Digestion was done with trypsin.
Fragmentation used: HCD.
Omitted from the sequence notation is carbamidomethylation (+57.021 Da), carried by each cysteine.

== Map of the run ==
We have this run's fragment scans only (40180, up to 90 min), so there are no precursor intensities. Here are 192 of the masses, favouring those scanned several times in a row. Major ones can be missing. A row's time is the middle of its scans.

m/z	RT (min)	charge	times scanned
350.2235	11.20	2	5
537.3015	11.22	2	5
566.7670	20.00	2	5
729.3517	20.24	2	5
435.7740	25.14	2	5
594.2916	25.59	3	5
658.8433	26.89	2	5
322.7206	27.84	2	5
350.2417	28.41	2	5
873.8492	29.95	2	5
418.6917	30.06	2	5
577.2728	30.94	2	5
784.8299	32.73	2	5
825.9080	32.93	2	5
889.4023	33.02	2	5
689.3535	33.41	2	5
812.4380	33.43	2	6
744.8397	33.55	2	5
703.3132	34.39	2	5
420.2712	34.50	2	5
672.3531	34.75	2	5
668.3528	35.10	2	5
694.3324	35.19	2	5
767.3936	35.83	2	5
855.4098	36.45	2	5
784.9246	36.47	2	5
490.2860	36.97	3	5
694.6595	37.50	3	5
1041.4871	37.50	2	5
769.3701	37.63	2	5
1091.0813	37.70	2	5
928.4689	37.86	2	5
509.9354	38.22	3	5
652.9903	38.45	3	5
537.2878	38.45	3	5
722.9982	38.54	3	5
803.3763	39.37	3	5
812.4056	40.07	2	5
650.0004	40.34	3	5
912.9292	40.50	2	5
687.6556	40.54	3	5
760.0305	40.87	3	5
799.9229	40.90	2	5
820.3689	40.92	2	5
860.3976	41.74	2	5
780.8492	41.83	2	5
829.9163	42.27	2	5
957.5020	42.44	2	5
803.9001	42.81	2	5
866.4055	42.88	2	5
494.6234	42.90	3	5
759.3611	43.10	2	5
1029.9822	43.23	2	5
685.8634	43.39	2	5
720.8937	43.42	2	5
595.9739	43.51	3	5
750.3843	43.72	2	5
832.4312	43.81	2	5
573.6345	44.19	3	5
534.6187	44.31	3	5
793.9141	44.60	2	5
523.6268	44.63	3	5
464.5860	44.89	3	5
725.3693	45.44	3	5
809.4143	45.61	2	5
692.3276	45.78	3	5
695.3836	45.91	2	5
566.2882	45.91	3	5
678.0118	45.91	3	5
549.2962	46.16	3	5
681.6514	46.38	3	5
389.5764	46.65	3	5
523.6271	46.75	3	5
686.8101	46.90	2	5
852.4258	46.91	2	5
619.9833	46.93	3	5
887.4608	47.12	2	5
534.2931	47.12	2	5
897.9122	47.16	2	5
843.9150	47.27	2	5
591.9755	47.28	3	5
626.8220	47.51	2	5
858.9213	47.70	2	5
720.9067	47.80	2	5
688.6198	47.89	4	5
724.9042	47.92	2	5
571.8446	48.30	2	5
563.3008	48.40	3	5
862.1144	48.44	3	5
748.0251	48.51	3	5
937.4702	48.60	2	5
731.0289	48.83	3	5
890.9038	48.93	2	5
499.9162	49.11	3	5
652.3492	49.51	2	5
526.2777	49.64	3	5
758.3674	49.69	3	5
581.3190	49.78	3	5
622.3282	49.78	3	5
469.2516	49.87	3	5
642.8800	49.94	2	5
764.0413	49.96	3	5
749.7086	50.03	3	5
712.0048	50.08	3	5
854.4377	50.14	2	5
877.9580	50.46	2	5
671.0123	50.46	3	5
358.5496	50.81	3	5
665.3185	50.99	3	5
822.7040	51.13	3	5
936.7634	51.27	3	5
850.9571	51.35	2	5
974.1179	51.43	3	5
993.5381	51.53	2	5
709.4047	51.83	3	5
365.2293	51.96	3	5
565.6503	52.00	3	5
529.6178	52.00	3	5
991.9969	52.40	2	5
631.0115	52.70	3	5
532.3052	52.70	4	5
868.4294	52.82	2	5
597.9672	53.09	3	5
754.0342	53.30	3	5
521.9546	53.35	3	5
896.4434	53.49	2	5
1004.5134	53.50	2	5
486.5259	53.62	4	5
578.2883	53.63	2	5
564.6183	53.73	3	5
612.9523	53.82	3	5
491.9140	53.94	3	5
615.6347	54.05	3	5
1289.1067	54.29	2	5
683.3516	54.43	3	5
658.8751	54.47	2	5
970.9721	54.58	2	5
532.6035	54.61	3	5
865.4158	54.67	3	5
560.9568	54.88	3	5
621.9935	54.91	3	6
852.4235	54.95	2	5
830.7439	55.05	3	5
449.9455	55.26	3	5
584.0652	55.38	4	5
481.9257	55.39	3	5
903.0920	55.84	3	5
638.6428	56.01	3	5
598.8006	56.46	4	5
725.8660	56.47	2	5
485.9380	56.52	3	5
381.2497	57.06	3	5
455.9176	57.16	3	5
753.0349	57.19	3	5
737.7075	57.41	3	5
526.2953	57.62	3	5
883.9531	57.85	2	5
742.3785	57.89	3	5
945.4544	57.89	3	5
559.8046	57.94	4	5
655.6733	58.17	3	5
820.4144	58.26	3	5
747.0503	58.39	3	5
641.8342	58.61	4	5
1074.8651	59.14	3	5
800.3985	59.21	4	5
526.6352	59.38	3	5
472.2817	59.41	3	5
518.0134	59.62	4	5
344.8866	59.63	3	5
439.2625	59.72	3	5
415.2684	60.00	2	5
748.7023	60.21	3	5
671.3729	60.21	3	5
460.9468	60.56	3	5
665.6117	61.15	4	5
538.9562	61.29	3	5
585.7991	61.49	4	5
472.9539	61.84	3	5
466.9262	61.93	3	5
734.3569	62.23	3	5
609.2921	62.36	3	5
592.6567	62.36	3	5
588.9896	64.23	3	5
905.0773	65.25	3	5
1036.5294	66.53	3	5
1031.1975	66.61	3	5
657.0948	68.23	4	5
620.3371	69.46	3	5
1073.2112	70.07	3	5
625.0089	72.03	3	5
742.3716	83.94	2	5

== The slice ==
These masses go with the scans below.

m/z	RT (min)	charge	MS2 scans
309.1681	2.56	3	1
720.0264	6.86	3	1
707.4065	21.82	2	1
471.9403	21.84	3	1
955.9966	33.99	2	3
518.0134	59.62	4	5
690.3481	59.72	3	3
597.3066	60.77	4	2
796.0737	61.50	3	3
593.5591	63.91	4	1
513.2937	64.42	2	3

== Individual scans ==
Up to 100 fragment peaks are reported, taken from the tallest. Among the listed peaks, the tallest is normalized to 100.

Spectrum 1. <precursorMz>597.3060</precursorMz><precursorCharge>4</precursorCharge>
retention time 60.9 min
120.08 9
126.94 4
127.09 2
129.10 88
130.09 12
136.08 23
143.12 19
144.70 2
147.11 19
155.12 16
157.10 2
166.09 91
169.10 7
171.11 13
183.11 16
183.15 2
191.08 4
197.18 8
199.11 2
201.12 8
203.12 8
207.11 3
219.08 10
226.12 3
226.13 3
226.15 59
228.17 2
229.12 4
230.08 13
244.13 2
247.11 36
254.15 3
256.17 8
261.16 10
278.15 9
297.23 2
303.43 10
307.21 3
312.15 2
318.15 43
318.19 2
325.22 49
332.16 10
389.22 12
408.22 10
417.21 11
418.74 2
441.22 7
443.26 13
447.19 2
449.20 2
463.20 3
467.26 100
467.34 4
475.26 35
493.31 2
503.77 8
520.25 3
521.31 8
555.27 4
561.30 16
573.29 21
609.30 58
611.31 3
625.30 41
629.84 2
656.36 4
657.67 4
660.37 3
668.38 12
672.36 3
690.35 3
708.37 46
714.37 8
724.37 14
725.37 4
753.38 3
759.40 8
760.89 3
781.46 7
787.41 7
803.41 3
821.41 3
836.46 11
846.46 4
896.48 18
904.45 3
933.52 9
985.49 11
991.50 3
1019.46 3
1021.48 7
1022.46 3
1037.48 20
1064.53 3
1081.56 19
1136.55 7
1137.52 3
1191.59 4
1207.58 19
Plausible peptides:
1) VM(ox)AVYNSVKDITDPKVPAYMK at M+1 (prob. 0.65)
2) VM(ox)AVYDAVKDITDP(ox)KVPAYMK (prob. 0.20)
3) something unlisted (prob. 0.15)
Fragment annotation for the leading candidate:
y1 +K: 147.11
y2 +M: 278.15
y3 +Y: 441.22
y5 +PA: 609.30
y6 +V: 708.37
y7 +K: 836.46
y7²⁺: 418.74
y8 +P: 933.52
y8²⁺: 467.26
y15²⁺: 846.46
b2 +VM(ox): 247.11
b3 +A: 318.15
b4 +V: 417.21
y1-H2O: 129.10
y1-NH3: 130.09
b2-CH4SO: 183.11
b3-CH4SO: 254.15
a4: 389.22
internal PKV: 325.22
internal PAY: 332.16
internal PAYM: 463.20
internal PKVPA: 493.31
imm Y: 136.08

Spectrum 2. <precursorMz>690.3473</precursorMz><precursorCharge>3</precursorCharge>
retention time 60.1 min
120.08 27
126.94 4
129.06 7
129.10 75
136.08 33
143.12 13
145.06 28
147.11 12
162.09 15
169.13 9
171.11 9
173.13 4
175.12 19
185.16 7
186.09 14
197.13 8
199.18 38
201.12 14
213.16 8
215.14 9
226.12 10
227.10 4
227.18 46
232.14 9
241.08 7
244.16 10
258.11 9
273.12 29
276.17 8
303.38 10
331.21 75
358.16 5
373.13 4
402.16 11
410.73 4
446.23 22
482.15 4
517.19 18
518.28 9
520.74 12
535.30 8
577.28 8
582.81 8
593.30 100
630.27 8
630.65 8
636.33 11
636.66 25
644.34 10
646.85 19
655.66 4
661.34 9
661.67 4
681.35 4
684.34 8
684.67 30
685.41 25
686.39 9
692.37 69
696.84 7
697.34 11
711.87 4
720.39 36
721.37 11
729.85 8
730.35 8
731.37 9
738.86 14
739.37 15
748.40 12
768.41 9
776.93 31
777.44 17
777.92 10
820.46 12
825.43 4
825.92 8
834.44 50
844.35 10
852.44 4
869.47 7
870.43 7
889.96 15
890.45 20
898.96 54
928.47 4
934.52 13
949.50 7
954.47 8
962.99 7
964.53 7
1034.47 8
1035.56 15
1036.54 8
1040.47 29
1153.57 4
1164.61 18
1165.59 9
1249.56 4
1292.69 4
Plausible peptides:
1) SGQEDIFKETNKVFDVGR (prob. 0.99)
Fragment annotation:
y1 +R: 175.12
y2 +G: 232.14
y3 +V: 331.21
y4 +D: 446.23
y5 +F: 593.30
y6 +V: 692.37
y7 +K: 820.46
y7²⁺: 410.73
y9 +TN: 1035.56
y9²⁺: 518.28
y10²⁺ +E: 582.81
y11 +K: 1292.69
y11²⁺: 646.85
y12²⁺ +F: 720.39
y13²⁺ +I: 776.93
y14²⁺ +D: 834.44
y15²⁺ +E: 898.96
y16²⁺ +Q: 962.99
y17³⁺ +G: 661.34
b2 +SG: 145.06
b3 +Q: 273.12
b4 +E: 402.16
b5 +D: 517.19
b6 +I: 630.27
b9 +FKE: 1034.47
b11 +TN: 1249.56
b13²⁺ +KV: 738.86
y12-NH3²⁺: 711.87
y13-NH3²⁺: 768.41
y14-H2O²⁺: 825.43
y14-NH3²⁺: 825.92
y15-H2O²⁺: 889.96
y15-NH3²⁺: 890.45
y16-NH3²⁺: 954.47
b13-H2O²⁺: 729.85
b13-NH3²⁺: 730.35
precursor-H2O³⁺: 684.34
precursor-NH3³⁺: 684.67
internal GQ: 186.09
internal QE: 258.11
internal FK: 276.17
internal EDI: 358.16
internal QED: 373.13
imm F: 120.08
b13²⁺ 13C: 739.37

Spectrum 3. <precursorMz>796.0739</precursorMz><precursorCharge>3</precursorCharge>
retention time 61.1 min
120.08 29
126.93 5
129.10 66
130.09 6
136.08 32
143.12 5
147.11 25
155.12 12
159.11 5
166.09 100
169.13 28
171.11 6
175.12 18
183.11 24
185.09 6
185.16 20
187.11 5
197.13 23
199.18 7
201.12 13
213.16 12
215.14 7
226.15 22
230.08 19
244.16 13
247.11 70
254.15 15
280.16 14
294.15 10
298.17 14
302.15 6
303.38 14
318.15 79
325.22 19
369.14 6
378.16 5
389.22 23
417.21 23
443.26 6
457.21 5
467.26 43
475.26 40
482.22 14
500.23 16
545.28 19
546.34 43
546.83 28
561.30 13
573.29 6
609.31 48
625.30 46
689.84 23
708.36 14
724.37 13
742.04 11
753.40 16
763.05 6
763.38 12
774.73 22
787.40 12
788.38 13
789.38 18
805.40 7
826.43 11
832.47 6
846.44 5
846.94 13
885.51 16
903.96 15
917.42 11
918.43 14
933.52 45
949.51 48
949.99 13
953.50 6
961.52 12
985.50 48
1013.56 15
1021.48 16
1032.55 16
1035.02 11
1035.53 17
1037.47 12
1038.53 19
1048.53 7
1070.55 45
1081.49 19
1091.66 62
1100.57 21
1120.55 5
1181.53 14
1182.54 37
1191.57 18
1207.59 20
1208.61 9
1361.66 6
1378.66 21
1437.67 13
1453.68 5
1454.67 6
Plausible peptides:
1) VM(ox)AVYDAVKDITDPKVPAYM(ox)K (prob. 0.99)
Fragment annotation:
y1 +K: 147.11
y2 +M(ox): 294.15
y3 +Y: 457.21
y5 +PA: 625.30
y6 +V: 724.37
y8 +PK: 949.51
y8²⁺: 475.26
y15²⁺: 846.44
y16²⁺ +D: 903.96
y17²⁺ +Y: 985.50
y18²⁺ +V: 1035.02
y19²⁺ +A: 1070.55
y20³⁺ +M(ox): 763.05
b2 +VM(ox): 247.11
b3 +A: 318.15
b4 +V: 417.21
b13: 1437.67
b20²⁺: 1120.55
y1-H2O: 129.10
y1-NH3: 130.09
y5-CH4SO: 561.30
y8-CH4SO: 885.51
y8-CH4SO²⁺: 443.26
y17-CH4SO²⁺: 953.50
b2-CH4SO: 183.11
b3-CH4SO: 254.15
b19-NH3²⁺: 1038.53
a4: 389.22
precursor-CH4SO³⁺: 774.73
internal PKV: 325.22
internal VYD: 378.16
imm Y: 136.08
y20³⁺ 13C: 763.38
y18²⁺ 13C: 1035.53

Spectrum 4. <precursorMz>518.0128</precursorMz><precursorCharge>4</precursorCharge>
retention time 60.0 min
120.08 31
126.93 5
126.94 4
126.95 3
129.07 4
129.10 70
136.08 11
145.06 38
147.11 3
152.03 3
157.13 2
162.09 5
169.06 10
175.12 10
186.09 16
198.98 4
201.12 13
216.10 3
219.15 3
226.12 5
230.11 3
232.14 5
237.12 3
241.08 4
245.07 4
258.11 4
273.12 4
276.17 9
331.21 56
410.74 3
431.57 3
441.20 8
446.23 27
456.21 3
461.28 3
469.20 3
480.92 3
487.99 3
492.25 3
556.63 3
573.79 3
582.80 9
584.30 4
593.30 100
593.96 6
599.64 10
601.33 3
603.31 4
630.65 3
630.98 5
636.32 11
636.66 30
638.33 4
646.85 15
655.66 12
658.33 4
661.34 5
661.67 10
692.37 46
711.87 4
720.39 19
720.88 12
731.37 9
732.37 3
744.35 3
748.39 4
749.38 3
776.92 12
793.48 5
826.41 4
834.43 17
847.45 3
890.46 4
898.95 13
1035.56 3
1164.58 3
Same neutral mass as scan 2, at another charge and at about the same time. Shared peaks include that scan's y7²⁺, y9, y10²⁺, y11²⁺, y13²⁺, y14²⁺, y15²⁺ and y17³⁺.
Plausible peptides:
1) SGQEDIFKETNKVFDVGR (prob. 0.99)
Fragment annotation:
y1 +R: 175.12
y2 +G: 232.14
y3 +V: 331.21
y4 +D: 446.23
y5 +F: 593.30
y6 +V: 692.37
y7²⁺ +K: 410.74
y9 +TN: 1035.56
y10²⁺ +E: 582.80
y11²⁺ +K: 646.85
y11³⁺: 431.57
y13²⁺ +IF: 776.92
y14²⁺ +D: 834.43
y14³⁺: 556.63
y15²⁺ +E: 898.95
y15³⁺: 599.64
y17³⁺ +GQ: 661.34
b2 +SG: 145.06
b3 +Q: 273.12
y10-H2O²⁺: 573.79
y11-NH3²⁺: 638.33
y12-NH3²⁺: 711.87
internal GQ: 186.09
internal TN: 216.10
internal QE-CO: 230.11
internal ED: 245.07
internal QE: 258.11
internal FK: 276.17
imm F: 120.08
y17³⁺ 13C: 661.67

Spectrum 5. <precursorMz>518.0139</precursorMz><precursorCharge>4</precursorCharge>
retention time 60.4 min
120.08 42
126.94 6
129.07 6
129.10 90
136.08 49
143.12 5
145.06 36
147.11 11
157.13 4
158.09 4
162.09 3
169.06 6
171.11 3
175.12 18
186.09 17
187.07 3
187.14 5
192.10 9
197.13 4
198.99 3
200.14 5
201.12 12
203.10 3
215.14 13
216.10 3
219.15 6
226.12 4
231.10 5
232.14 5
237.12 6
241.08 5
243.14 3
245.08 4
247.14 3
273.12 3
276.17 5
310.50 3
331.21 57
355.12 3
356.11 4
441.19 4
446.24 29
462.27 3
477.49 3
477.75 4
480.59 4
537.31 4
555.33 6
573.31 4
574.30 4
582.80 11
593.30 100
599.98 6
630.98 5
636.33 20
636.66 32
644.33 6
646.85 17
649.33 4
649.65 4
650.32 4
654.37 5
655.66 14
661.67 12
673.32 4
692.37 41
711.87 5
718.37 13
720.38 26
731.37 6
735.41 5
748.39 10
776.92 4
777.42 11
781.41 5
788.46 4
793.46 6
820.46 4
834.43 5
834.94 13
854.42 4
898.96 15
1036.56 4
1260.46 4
Same precursor as scan 4 and at about the same time. Recurring here: that scan's y4, y5, y6, y10²⁺, y11²⁺, y13²⁺, y14²⁺ and y15²⁺.
Plausible peptides:
1) SGQEDIFKETNKVFDVGR (prob. 0.99)
Fragment annotation:
y1 +R: 175.12
y2 +G: 232.14
y3 +V: 331.21
y4 +D: 446.24
y5 +F: 593.30
y6 +V: 692.37
y7 +K: 820.46
y10²⁺ +ETN: 582.80
y11²⁺ +K: 646.85
y12²⁺ +F: 720.38
y12³⁺: 480.59
y13²⁺ +I: 776.92
y14²⁺ +D: 834.43
y15²⁺ +E: 898.96
b2 +SG: 145.06
b3 +Q: 273.12
y1-NH3: 158.09
y12-NH3²⁺: 711.87
internal GQ: 186.09
internal ET-CO: 203.10
internal TN: 216.10
internal VF-CO: 219.15
internal ET: 231.10
internal ED: 245.08
internal VF: 247.14
internal FK: 276.17
imm F: 120.08

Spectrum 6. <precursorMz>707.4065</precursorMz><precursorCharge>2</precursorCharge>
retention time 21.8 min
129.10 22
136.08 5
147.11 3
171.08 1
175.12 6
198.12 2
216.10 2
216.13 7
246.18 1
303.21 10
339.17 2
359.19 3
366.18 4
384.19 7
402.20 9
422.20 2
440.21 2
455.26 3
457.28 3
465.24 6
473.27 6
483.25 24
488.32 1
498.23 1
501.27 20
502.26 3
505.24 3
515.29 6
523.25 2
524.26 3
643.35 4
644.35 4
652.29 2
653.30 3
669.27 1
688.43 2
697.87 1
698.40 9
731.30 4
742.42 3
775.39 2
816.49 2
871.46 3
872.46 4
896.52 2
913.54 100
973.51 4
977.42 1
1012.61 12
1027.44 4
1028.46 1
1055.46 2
Plausible peptides:
1) EGSKVPQTVTLVR (prob. 0.99)
Fragment annotation:
y1 +R: 175.12
y4 +TLV: 488.32
y6 +TV: 688.43
y7 +Q: 816.49
y8 +P: 913.54
y8²⁺: 457.28
y9 +V: 1012.61
b4: 402.20
b5 +V: 501.27
y8-NH3: 896.52
b4-H2O: 384.19
b5-H2O: 483.25
a5: 473.27
precursor-H2O²⁺: 698.40
internal SK-H2O: 198.12
internal SK: 216.13

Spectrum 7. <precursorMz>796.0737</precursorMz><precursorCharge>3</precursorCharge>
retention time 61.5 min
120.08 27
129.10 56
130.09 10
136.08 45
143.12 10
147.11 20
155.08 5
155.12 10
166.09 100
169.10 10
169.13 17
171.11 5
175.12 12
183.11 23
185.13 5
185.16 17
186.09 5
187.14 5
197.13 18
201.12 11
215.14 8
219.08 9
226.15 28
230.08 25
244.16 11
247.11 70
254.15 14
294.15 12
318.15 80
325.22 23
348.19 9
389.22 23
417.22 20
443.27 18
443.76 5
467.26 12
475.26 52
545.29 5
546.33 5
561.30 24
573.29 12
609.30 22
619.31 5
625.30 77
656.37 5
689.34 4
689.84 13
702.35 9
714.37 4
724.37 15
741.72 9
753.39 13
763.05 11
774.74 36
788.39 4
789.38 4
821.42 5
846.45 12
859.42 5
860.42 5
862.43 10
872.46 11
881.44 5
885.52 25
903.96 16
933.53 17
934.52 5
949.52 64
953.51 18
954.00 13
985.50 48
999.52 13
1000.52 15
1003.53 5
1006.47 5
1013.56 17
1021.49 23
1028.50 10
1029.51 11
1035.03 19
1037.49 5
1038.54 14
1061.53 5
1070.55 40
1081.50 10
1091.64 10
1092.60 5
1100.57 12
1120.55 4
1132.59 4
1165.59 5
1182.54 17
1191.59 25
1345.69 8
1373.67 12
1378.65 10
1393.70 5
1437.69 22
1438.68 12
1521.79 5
Same precursor as scan 3 and at about the same time. The peaks in common include that scan's y8, y8²⁺, y15²⁺, y16²⁺, y17²⁺, y18²⁺, y19²⁺ and y20³⁺.
Plausible peptides:
1) VM(ox)AVYDAVKDITDPKVPAYM(ox)K (prob. 0.99)
Fragment annotation:
y1 +K: 147.11
y2 +M(ox): 294.15
y5 +PAY: 625.30
y6 +V: 724.37
y8 +PK: 949.52
y8²⁺: 475.26
y10 +TD: 1165.59
y12 +DI: 1393.70
y13 +K: 1521.79
y15²⁺ +AV: 846.45
y16²⁺ +D: 903.96
y17²⁺ +Y: 985.50
y18²⁺ +V: 1035.03
y19²⁺ +A: 1070.55
y20³⁺ +M(ox): 763.05
b2 +VM(ox): 247.11
b3 +A: 318.15
b4 +V: 417.22
b13: 1437.69
b20²⁺: 1120.55
y1-H2O: 129.10
y1-NH3: 130.09
y5-CH4SO: 561.30
y8-CH4SO: 885.52
y19-H2O²⁺: 1061.53
b2-CH4SO: 183.11
b3-CH4SO: 254.15
b16-H2O²⁺: 872.46
a4: 389.22
precursor-CH4SO³⁺: 774.74
internal PKV: 325.22
imm Y: 136.08

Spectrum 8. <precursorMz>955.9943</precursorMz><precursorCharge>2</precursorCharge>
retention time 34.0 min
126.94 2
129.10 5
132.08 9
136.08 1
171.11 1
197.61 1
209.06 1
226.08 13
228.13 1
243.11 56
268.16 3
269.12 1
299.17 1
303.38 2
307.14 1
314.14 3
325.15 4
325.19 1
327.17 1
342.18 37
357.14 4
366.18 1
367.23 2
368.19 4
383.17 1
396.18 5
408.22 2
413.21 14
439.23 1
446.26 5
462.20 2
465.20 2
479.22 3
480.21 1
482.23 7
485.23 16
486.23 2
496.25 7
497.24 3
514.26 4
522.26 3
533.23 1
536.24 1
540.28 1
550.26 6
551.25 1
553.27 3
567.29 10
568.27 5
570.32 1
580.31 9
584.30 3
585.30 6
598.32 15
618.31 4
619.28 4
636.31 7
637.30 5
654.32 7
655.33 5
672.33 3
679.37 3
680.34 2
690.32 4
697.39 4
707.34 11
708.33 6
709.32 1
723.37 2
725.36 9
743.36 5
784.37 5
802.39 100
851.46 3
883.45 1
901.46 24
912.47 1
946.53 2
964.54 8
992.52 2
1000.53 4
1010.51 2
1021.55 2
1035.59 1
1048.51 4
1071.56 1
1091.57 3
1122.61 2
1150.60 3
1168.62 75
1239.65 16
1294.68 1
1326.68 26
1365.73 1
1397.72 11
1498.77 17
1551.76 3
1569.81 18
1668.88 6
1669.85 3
Plausible peptides:
1) NQVATASAPAVVPSGDKIGE (prob. 0.99)
Fragment annotation:
y4: 446.26
y6 +GD: 618.31
y8 +PS: 802.39
y9 +V: 901.46
y10 +V: 1000.53
y11 +A: 1071.56
y12 +P: 1168.62
y13 +A: 1239.65
y14 +S: 1326.68
y15 +A: 1397.72
y16 +T: 1498.77
y17 +A: 1569.81
y18 +V: 1668.88
b2 +NQ: 243.11
b3 +V: 342.18
b4 +A: 413.21
b5 +T: 514.26
b6 +A: 585.30
b7 +S: 672.33
b8 +A: 743.36
y8-H2O: 784.37
y9-H2O: 883.45
y12-H2O: 1150.60
y14-NH3²⁺: 655.33
b2-NH3: 226.08
b3-NH3: 325.15
b4-NH3: 396.18
b5-H2O: 496.25
b5-NH3: 497.24
b6-H2O: 567.29
b6-NH3: 568.27
b7-H2O: 654.32
b8-H2O: 725.36
b11-H2O: 992.52
b12-H2O: 1091.57
internal VA: 171.11
internal QV: 228.13
internal PAV: 268.16
internal QVA: 299.17
internal ASAP: 327.17
internal PSGD: 357.14
internal PAVV: 367.23
internal PSGDK: 485.23
internal PSGDKI: 598.32

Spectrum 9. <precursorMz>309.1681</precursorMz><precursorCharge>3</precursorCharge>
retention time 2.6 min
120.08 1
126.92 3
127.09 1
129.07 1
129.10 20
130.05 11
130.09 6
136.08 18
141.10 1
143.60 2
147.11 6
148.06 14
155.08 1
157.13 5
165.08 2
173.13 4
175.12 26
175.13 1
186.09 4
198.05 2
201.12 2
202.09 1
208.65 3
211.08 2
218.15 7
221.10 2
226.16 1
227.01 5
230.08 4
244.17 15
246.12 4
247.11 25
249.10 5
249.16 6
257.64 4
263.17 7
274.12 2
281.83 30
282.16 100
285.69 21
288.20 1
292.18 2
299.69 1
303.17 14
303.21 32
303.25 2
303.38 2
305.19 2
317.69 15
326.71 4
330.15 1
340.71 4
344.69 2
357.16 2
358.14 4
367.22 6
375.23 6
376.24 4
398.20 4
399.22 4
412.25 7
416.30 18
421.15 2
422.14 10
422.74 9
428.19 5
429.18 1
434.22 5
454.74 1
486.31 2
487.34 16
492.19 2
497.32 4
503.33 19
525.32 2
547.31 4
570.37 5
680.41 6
Plausible peptides:
1) QYM(ox)AIKR (prob. 0.99)
Fragment annotation:
y1 +R: 175.12
y2 +K: 303.21
y3 +I: 416.30
y3²⁺: 208.65
y4 +A: 487.34
y4²⁺: 244.17
y5²⁺ +M(ox): 317.69
y6²⁺ +Y: 399.22
y2-NH3²⁺: 143.60
y5-CH4SO: 570.37
y5-CH4SO²⁺: 285.69
y6-CH4SO²⁺: 367.22
b2-H2O: 274.12
b3-H2O: 421.15
b3-NH3: 422.14
b4-H2O: 492.19
precursor-H2O³⁺: 303.17
imm Y: 136.08

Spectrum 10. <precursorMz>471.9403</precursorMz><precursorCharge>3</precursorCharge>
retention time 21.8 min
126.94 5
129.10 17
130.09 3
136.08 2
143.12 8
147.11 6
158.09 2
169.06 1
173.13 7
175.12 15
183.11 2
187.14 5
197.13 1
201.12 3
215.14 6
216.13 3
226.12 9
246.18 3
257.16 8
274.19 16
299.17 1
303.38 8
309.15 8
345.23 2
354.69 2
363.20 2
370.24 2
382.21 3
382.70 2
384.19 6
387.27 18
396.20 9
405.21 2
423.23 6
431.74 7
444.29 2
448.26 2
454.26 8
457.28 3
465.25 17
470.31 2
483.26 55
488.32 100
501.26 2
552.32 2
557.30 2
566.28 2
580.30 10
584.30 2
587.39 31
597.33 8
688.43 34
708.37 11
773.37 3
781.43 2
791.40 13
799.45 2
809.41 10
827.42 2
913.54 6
Same neutral mass as scan 6, in a different charge state and at about the same time. Shared peaks include scan 6's b5, y1, y4, y6, y8 and y8²⁺.
Plausible peptides:
1) EGSKVPQTVTLVR (prob. 0.99)
Fragment annotation:
y1 +R: 175.12
y2 +V: 274.19
y3 +L: 387.27
y4 +T: 488.32
y5 +V: 587.39
y6 +T: 688.43
y8 +PQ: 913.54
y8²⁺: 457.28
b5: 501.26
y1-NH3: 158.09
y2-NH3: 257.16
y3-NH3: 370.24
y4-H2O: 470.31
b2-H2O: 169.06
b4-H2O: 384.19
b5-H2O: 483.26
b6-H2O: 580.30
b7-H2O: 708.37
b7-H2O²⁺: 354.69
b8-H2O: 809.41
b8-H2O²⁺: 405.21
internal TV-CO: 173.13
internal TV-H2O: 183.11
internal TL-CO: 187.14
internal VP: 197.13
internal TV: 201.12
internal TL: 215.14
internal SK: 216.13
internal PQ: 226.12

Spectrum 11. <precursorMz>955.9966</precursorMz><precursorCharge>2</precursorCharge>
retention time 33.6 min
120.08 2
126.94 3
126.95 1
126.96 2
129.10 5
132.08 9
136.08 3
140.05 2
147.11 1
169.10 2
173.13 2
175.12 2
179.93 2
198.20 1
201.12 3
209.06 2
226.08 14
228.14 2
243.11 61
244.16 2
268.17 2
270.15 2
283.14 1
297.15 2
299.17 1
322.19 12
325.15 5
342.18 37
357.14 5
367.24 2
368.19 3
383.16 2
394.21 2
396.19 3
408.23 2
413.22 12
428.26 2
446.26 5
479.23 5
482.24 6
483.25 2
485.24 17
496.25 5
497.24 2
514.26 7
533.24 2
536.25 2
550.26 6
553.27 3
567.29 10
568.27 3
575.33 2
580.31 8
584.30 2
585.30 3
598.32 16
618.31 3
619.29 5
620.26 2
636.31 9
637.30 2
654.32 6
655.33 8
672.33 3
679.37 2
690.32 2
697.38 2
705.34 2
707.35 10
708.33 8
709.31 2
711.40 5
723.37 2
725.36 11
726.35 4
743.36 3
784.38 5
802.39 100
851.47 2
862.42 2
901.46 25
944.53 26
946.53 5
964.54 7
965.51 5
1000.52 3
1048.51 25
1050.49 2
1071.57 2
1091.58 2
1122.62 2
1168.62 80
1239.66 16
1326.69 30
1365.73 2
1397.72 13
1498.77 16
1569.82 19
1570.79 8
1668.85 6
The same precursor as scan 8 and at about the same time. Recurring here: that scan's y11, y12, y13, y14, y15, y16, y17 and y18.
Plausible peptides:
1) NQVATASAPAVVPSGDKIGE (prob. 0.99)
Fragment annotation:
y4: 446.26
y6 +GD: 618.31
y7 +S: 705.34
y8 +P: 802.39
y9 +V: 901.46
y10 +V: 1000.52
y11 +A: 1071.57
y12 +P: 1168.62
y13 +A: 1239.66
y14 +S: 1326.69
y15 +A: 1397.72
y16 +T: 1498.77
y17 +A: 1569.82
y18 +V: 1668.85
b2 +NQ: 243.11
b3 +V: 342.18
b4 +A: 413.22
b5 +T: 514.26
b6 +A: 585.30
b7 +S: 672.33
b8 +A: 743.36
y8-H2O: 784.38
y14-NH3²⁺: 655.33
b2-NH3: 226.08
b3-NH3: 325.15
b4-NH3: 396.19
b5-H2O: 496.25
b5-NH3: 497.24
b6-H2O: 567.29
b6-NH3: 568.27
b7-H2O: 654.32
b8-H2O: 725.36
b8-NH3: 726.35
b12-H2O: 1091.58
internal AP: 169.10
internal QV: 228.14
internal PAV: 268.17
internal QVA: 299.17
internal PSGD: 357.14
internal PAVV: 367.24
internal PSGDK: 485.24
internal PSGDKI: 598.32

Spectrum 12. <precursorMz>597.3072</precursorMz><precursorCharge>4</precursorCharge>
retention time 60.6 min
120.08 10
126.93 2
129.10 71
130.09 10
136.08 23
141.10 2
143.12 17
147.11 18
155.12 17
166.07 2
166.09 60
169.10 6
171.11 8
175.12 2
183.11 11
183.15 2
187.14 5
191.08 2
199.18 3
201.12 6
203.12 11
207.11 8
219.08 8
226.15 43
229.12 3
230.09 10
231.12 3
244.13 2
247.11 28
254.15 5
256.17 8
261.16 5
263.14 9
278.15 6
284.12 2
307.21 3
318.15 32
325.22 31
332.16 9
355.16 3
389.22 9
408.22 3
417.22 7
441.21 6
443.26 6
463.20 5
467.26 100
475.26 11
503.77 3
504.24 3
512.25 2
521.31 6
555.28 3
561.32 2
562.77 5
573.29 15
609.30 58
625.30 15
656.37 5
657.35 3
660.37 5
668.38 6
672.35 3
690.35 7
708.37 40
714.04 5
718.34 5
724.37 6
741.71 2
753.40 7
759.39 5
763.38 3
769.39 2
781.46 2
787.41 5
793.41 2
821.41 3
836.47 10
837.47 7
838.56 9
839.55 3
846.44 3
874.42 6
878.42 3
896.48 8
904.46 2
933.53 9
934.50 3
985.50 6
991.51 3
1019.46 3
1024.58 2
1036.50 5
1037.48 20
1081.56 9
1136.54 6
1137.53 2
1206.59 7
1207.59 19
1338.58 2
Plausible peptides:
1) VM(ox)AVYNSVKDITDPKVPAYMK at M+1 (prob. 0.90)
Fragment annotation:
y1 +K: 147.11
y2 +M: 278.15
y3 +Y: 441.21
y4 +A: 512.25
y5 +P: 609.30
y6 +V: 708.37
y7 +K: 836.47
y8 +P: 933.53
y8²⁺: 467.26
y13²⁺: 753.40
b2 +VM(ox): 247.11
b3 +A: 318.15
b4 +V: 417.22
y1-H2O: 129.10
y1-NH3: 130.09
b2-CH4SO: 183.11
b3-CH4SO: 254.15
b13-NH3²⁺: 718.34
a4: 389.22
internal PKV: 325.22
internal PAY: 332.16
internal PAYM: 463.20
internal PKVPAY: 656.37
imm Y: 136.08

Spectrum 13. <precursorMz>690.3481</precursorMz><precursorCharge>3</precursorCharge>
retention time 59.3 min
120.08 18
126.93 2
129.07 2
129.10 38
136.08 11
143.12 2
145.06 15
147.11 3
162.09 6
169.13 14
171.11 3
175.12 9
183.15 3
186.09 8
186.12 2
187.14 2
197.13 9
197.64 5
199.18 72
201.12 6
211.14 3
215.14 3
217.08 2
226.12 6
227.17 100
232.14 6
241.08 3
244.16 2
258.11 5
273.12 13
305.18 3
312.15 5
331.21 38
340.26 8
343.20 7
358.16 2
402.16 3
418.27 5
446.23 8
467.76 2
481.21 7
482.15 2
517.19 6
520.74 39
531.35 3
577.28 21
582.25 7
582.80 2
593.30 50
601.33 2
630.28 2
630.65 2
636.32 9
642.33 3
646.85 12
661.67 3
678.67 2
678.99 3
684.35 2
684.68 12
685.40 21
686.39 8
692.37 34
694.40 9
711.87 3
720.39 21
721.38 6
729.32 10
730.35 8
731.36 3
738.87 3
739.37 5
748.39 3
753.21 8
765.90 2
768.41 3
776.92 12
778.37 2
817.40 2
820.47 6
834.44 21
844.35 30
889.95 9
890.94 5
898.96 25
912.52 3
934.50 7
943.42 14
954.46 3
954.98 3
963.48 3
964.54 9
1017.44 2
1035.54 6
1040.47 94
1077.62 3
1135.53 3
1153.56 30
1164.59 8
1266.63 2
Same neutral mass as scan 4, in a different charge state. Recurring here: scan 4's y5, y6, y9, y10²⁺, y11²⁺, y13²⁺, y14²⁺ and y15²⁺.
Plausible peptides:
1) SGQEDIFKETNKVFDVGR (prob. 0.99)
Fragment annotation:
y1 +R: 175.12
y2 +G: 232.14
y3 +V: 331.21
y4 +D: 446.23
y5 +F: 593.30
y6 +V: 692.37
y7 +K: 820.47
y8 +N: 934.50
y8²⁺: 467.76
y9 +T: 1035.54
y10 +E: 1164.59
y10²⁺: 582.80
y11²⁺ +K: 646.85
y12²⁺ +F: 720.39
y13²⁺ +I: 776.92
y14²⁺ +D: 834.44
y15²⁺ +E: 898.96
y16³⁺ +Q: 642.33
b2 +SG: 145.06
b3 +Q: 273.12
b4 +E: 402.16
b5 +D: 517.19
b6 +I: 630.28
b10: 1135.53
b13²⁺ +NKV: 738.87
y12-NH3²⁺: 711.87
y13-NH3²⁺: 768.41
y15-H2O²⁺: 889.95
b9-NH3: 1017.44
b13-NH3²⁺: 730.35
precursor-H2O³⁺: 684.35
precursor-NH3³⁺: 684.68
internal EDI: 358.16
imm F: 120.08
b13²⁺ 13C: 739.37

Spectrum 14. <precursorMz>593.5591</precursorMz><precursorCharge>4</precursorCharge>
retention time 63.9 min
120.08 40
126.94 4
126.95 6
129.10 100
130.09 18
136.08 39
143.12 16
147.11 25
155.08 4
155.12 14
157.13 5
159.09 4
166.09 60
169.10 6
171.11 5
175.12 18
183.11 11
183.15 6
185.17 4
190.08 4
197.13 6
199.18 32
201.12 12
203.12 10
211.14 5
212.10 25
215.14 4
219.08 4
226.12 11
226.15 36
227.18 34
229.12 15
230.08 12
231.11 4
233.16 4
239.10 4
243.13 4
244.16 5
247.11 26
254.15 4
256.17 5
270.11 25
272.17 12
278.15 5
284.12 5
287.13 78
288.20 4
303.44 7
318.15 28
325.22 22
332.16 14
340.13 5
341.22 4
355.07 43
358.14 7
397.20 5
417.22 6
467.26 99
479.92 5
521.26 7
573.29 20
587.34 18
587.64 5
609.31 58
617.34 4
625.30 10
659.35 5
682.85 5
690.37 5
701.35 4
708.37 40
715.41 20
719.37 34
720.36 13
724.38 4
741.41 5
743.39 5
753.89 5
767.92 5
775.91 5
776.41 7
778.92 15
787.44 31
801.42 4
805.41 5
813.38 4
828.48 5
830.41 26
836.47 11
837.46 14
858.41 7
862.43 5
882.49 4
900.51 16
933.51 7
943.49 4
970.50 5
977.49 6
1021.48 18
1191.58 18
Plausible peptides:
1) VM(ox)AVYDAVKDITDPKVPAYMK at M+1 (prob. 0.90)
Fragment annotation:
y1 +K: 147.11
y2 +M: 278.15
y5 +PAY: 609.31
y6 +V: 708.37
y7 +K: 836.47
y8 +P: 933.51
y8²⁺: 467.26
y17²⁺: 977.49
b2 +VM(ox): 247.11
b3 +A: 318.15
b4 +V: 417.22
y1-H2O: 129.10
y1-NH3: 130.09
b2-CH4SO: 183.11
b3-CH4SO: 254.15
internal PKV: 325.22
internal PAY: 332.16
imm Y: 136.08

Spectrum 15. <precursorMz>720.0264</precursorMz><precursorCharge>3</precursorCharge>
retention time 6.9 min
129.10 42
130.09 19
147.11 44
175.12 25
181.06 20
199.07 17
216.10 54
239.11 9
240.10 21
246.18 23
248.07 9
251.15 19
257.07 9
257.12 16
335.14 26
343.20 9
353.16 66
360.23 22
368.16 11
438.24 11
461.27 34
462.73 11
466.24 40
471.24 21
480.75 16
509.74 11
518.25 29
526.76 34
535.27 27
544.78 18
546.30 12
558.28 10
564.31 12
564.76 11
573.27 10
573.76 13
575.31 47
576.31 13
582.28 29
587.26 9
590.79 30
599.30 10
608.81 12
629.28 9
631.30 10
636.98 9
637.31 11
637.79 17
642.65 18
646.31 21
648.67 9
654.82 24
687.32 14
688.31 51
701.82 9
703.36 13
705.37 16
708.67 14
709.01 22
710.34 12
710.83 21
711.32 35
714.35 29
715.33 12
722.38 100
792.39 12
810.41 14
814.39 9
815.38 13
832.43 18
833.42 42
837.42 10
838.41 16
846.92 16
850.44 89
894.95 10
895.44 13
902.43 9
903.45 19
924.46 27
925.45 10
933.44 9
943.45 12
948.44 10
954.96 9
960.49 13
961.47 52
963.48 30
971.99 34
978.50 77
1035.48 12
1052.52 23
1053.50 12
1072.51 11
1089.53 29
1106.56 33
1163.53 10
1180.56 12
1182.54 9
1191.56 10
Plausible peptides:
1) SQHLKESNQQQQFNTNVK (prob. 0.99)
Fragment annotation:
y1 +K: 147.11
y2 +V: 246.18
y3 +N: 360.23
y4 +T: 461.27
y5 +N: 575.31
y6 +F: 722.38
y7 +Q: 850.44
y8 +Q: 978.50
y9 +Q: 1106.56
y14²⁺: 846.92
y15²⁺ +L: 903.45
y16²⁺ +H: 971.99
b2 +SQ: 216.10
b3 +H: 353.16
b4 +L: 466.24
b7 +KES: 810.41
b8 +N: 924.46
b8²⁺: 462.73
b9 +Q: 1052.52
b9²⁺: 526.76
b10 +Q: 1180.56
b10²⁺: 590.79
b11²⁺ +Q: 654.82
b13²⁺ +QF: 792.39
y1-H2O: 129.10
y1-NH3: 130.09
y3-NH3: 343.20
y5-NH3: 558.28
y7-H2O: 832.43
y7-NH3: 833.42
y8-H2O: 960.49
y8-NH3: 961.47
y8-H2O²⁺: 480.75
y9-NH3: 1089.53
y9-H2O²⁺: 544.78
y10-H2O²⁺: 608.81
y14-NH3²⁺: 838.41
y15-NH3²⁺: 894.95
y16-NH3²⁺: 963.48
b2-NH3: 199.07
b3-H2O: 335.14
b6-H2O: 705.37
b9-NH3: 1035.48
b9-NH3²⁺: 518.25
b10-NH3: 1163.53
b10-NH3²⁺: 582.28
b11-NH3²⁺: 646.31
b12-NH3²⁺: 710.34
b16-NH3²⁺: 948.44
a4: 438.24
precursor-NH3³⁺: 714.35
internal HL: 251.15
internal QQ: 257.12

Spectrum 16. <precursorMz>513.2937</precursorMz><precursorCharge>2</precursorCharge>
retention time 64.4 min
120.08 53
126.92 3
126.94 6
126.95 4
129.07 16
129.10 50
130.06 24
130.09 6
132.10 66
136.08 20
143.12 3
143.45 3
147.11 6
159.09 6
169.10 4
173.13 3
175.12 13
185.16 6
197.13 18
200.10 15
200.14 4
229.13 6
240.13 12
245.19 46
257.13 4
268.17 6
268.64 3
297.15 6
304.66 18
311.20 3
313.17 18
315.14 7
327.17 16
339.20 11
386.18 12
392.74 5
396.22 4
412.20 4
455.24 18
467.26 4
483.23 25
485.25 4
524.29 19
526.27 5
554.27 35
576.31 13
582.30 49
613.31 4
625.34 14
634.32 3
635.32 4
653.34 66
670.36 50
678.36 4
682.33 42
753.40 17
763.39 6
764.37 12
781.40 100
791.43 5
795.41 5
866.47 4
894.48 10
Plausible peptides:
1) VPAAGWAQIL (prob. 0.99)
Fragment annotation:
y1 +L: 132.10
y2 +I: 245.19
b2 +VP: 197.13
b3 +A: 268.17
b4 +A: 339.20
b5 +G: 396.22
b6 +W: 582.30
b7 +A: 653.34
b8 +Q: 781.40
b9 +I: 894.48
y6-NH3: 670.36
b7-H2O: 635.32
b8-H2O: 763.39
b8-NH3: 764.37
a7: 625.34
a8: 753.40
internal AG: 129.07
internal PA: 169.10
internal AQ: 200.10
internal PAA: 240.13
internal PAAG: 297.15
internal AGW: 315.14
internal WAQ: 386.18
internal PAAGW: 483.23
internal PAAGWA: 554.27
imm W: 159.09

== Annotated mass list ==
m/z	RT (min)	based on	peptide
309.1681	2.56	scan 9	QYM(ox)AIKR
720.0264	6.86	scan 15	SQHLKESNQQQQFNTNVK
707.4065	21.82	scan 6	EGSKVPQTVTLVR
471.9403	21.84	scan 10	EGSKVPQTVTLVR
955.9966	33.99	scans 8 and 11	NQVATASAPAVVPSGDKIGE
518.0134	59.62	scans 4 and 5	SGQEDIFKETNKVFDVGR
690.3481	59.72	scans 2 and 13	SGQEDIFKETNKVFDVGR
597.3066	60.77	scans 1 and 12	VM(ox)AVYNSVKDITDPKVPAYMK at M+1
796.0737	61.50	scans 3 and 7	VM(ox)AVYDAVKDITDPKVPAYM(ox)K
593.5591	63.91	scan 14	VM(ox)AVYDAVKDITDPKVPAYMK at M+1
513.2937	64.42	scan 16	VPAAGWAQIL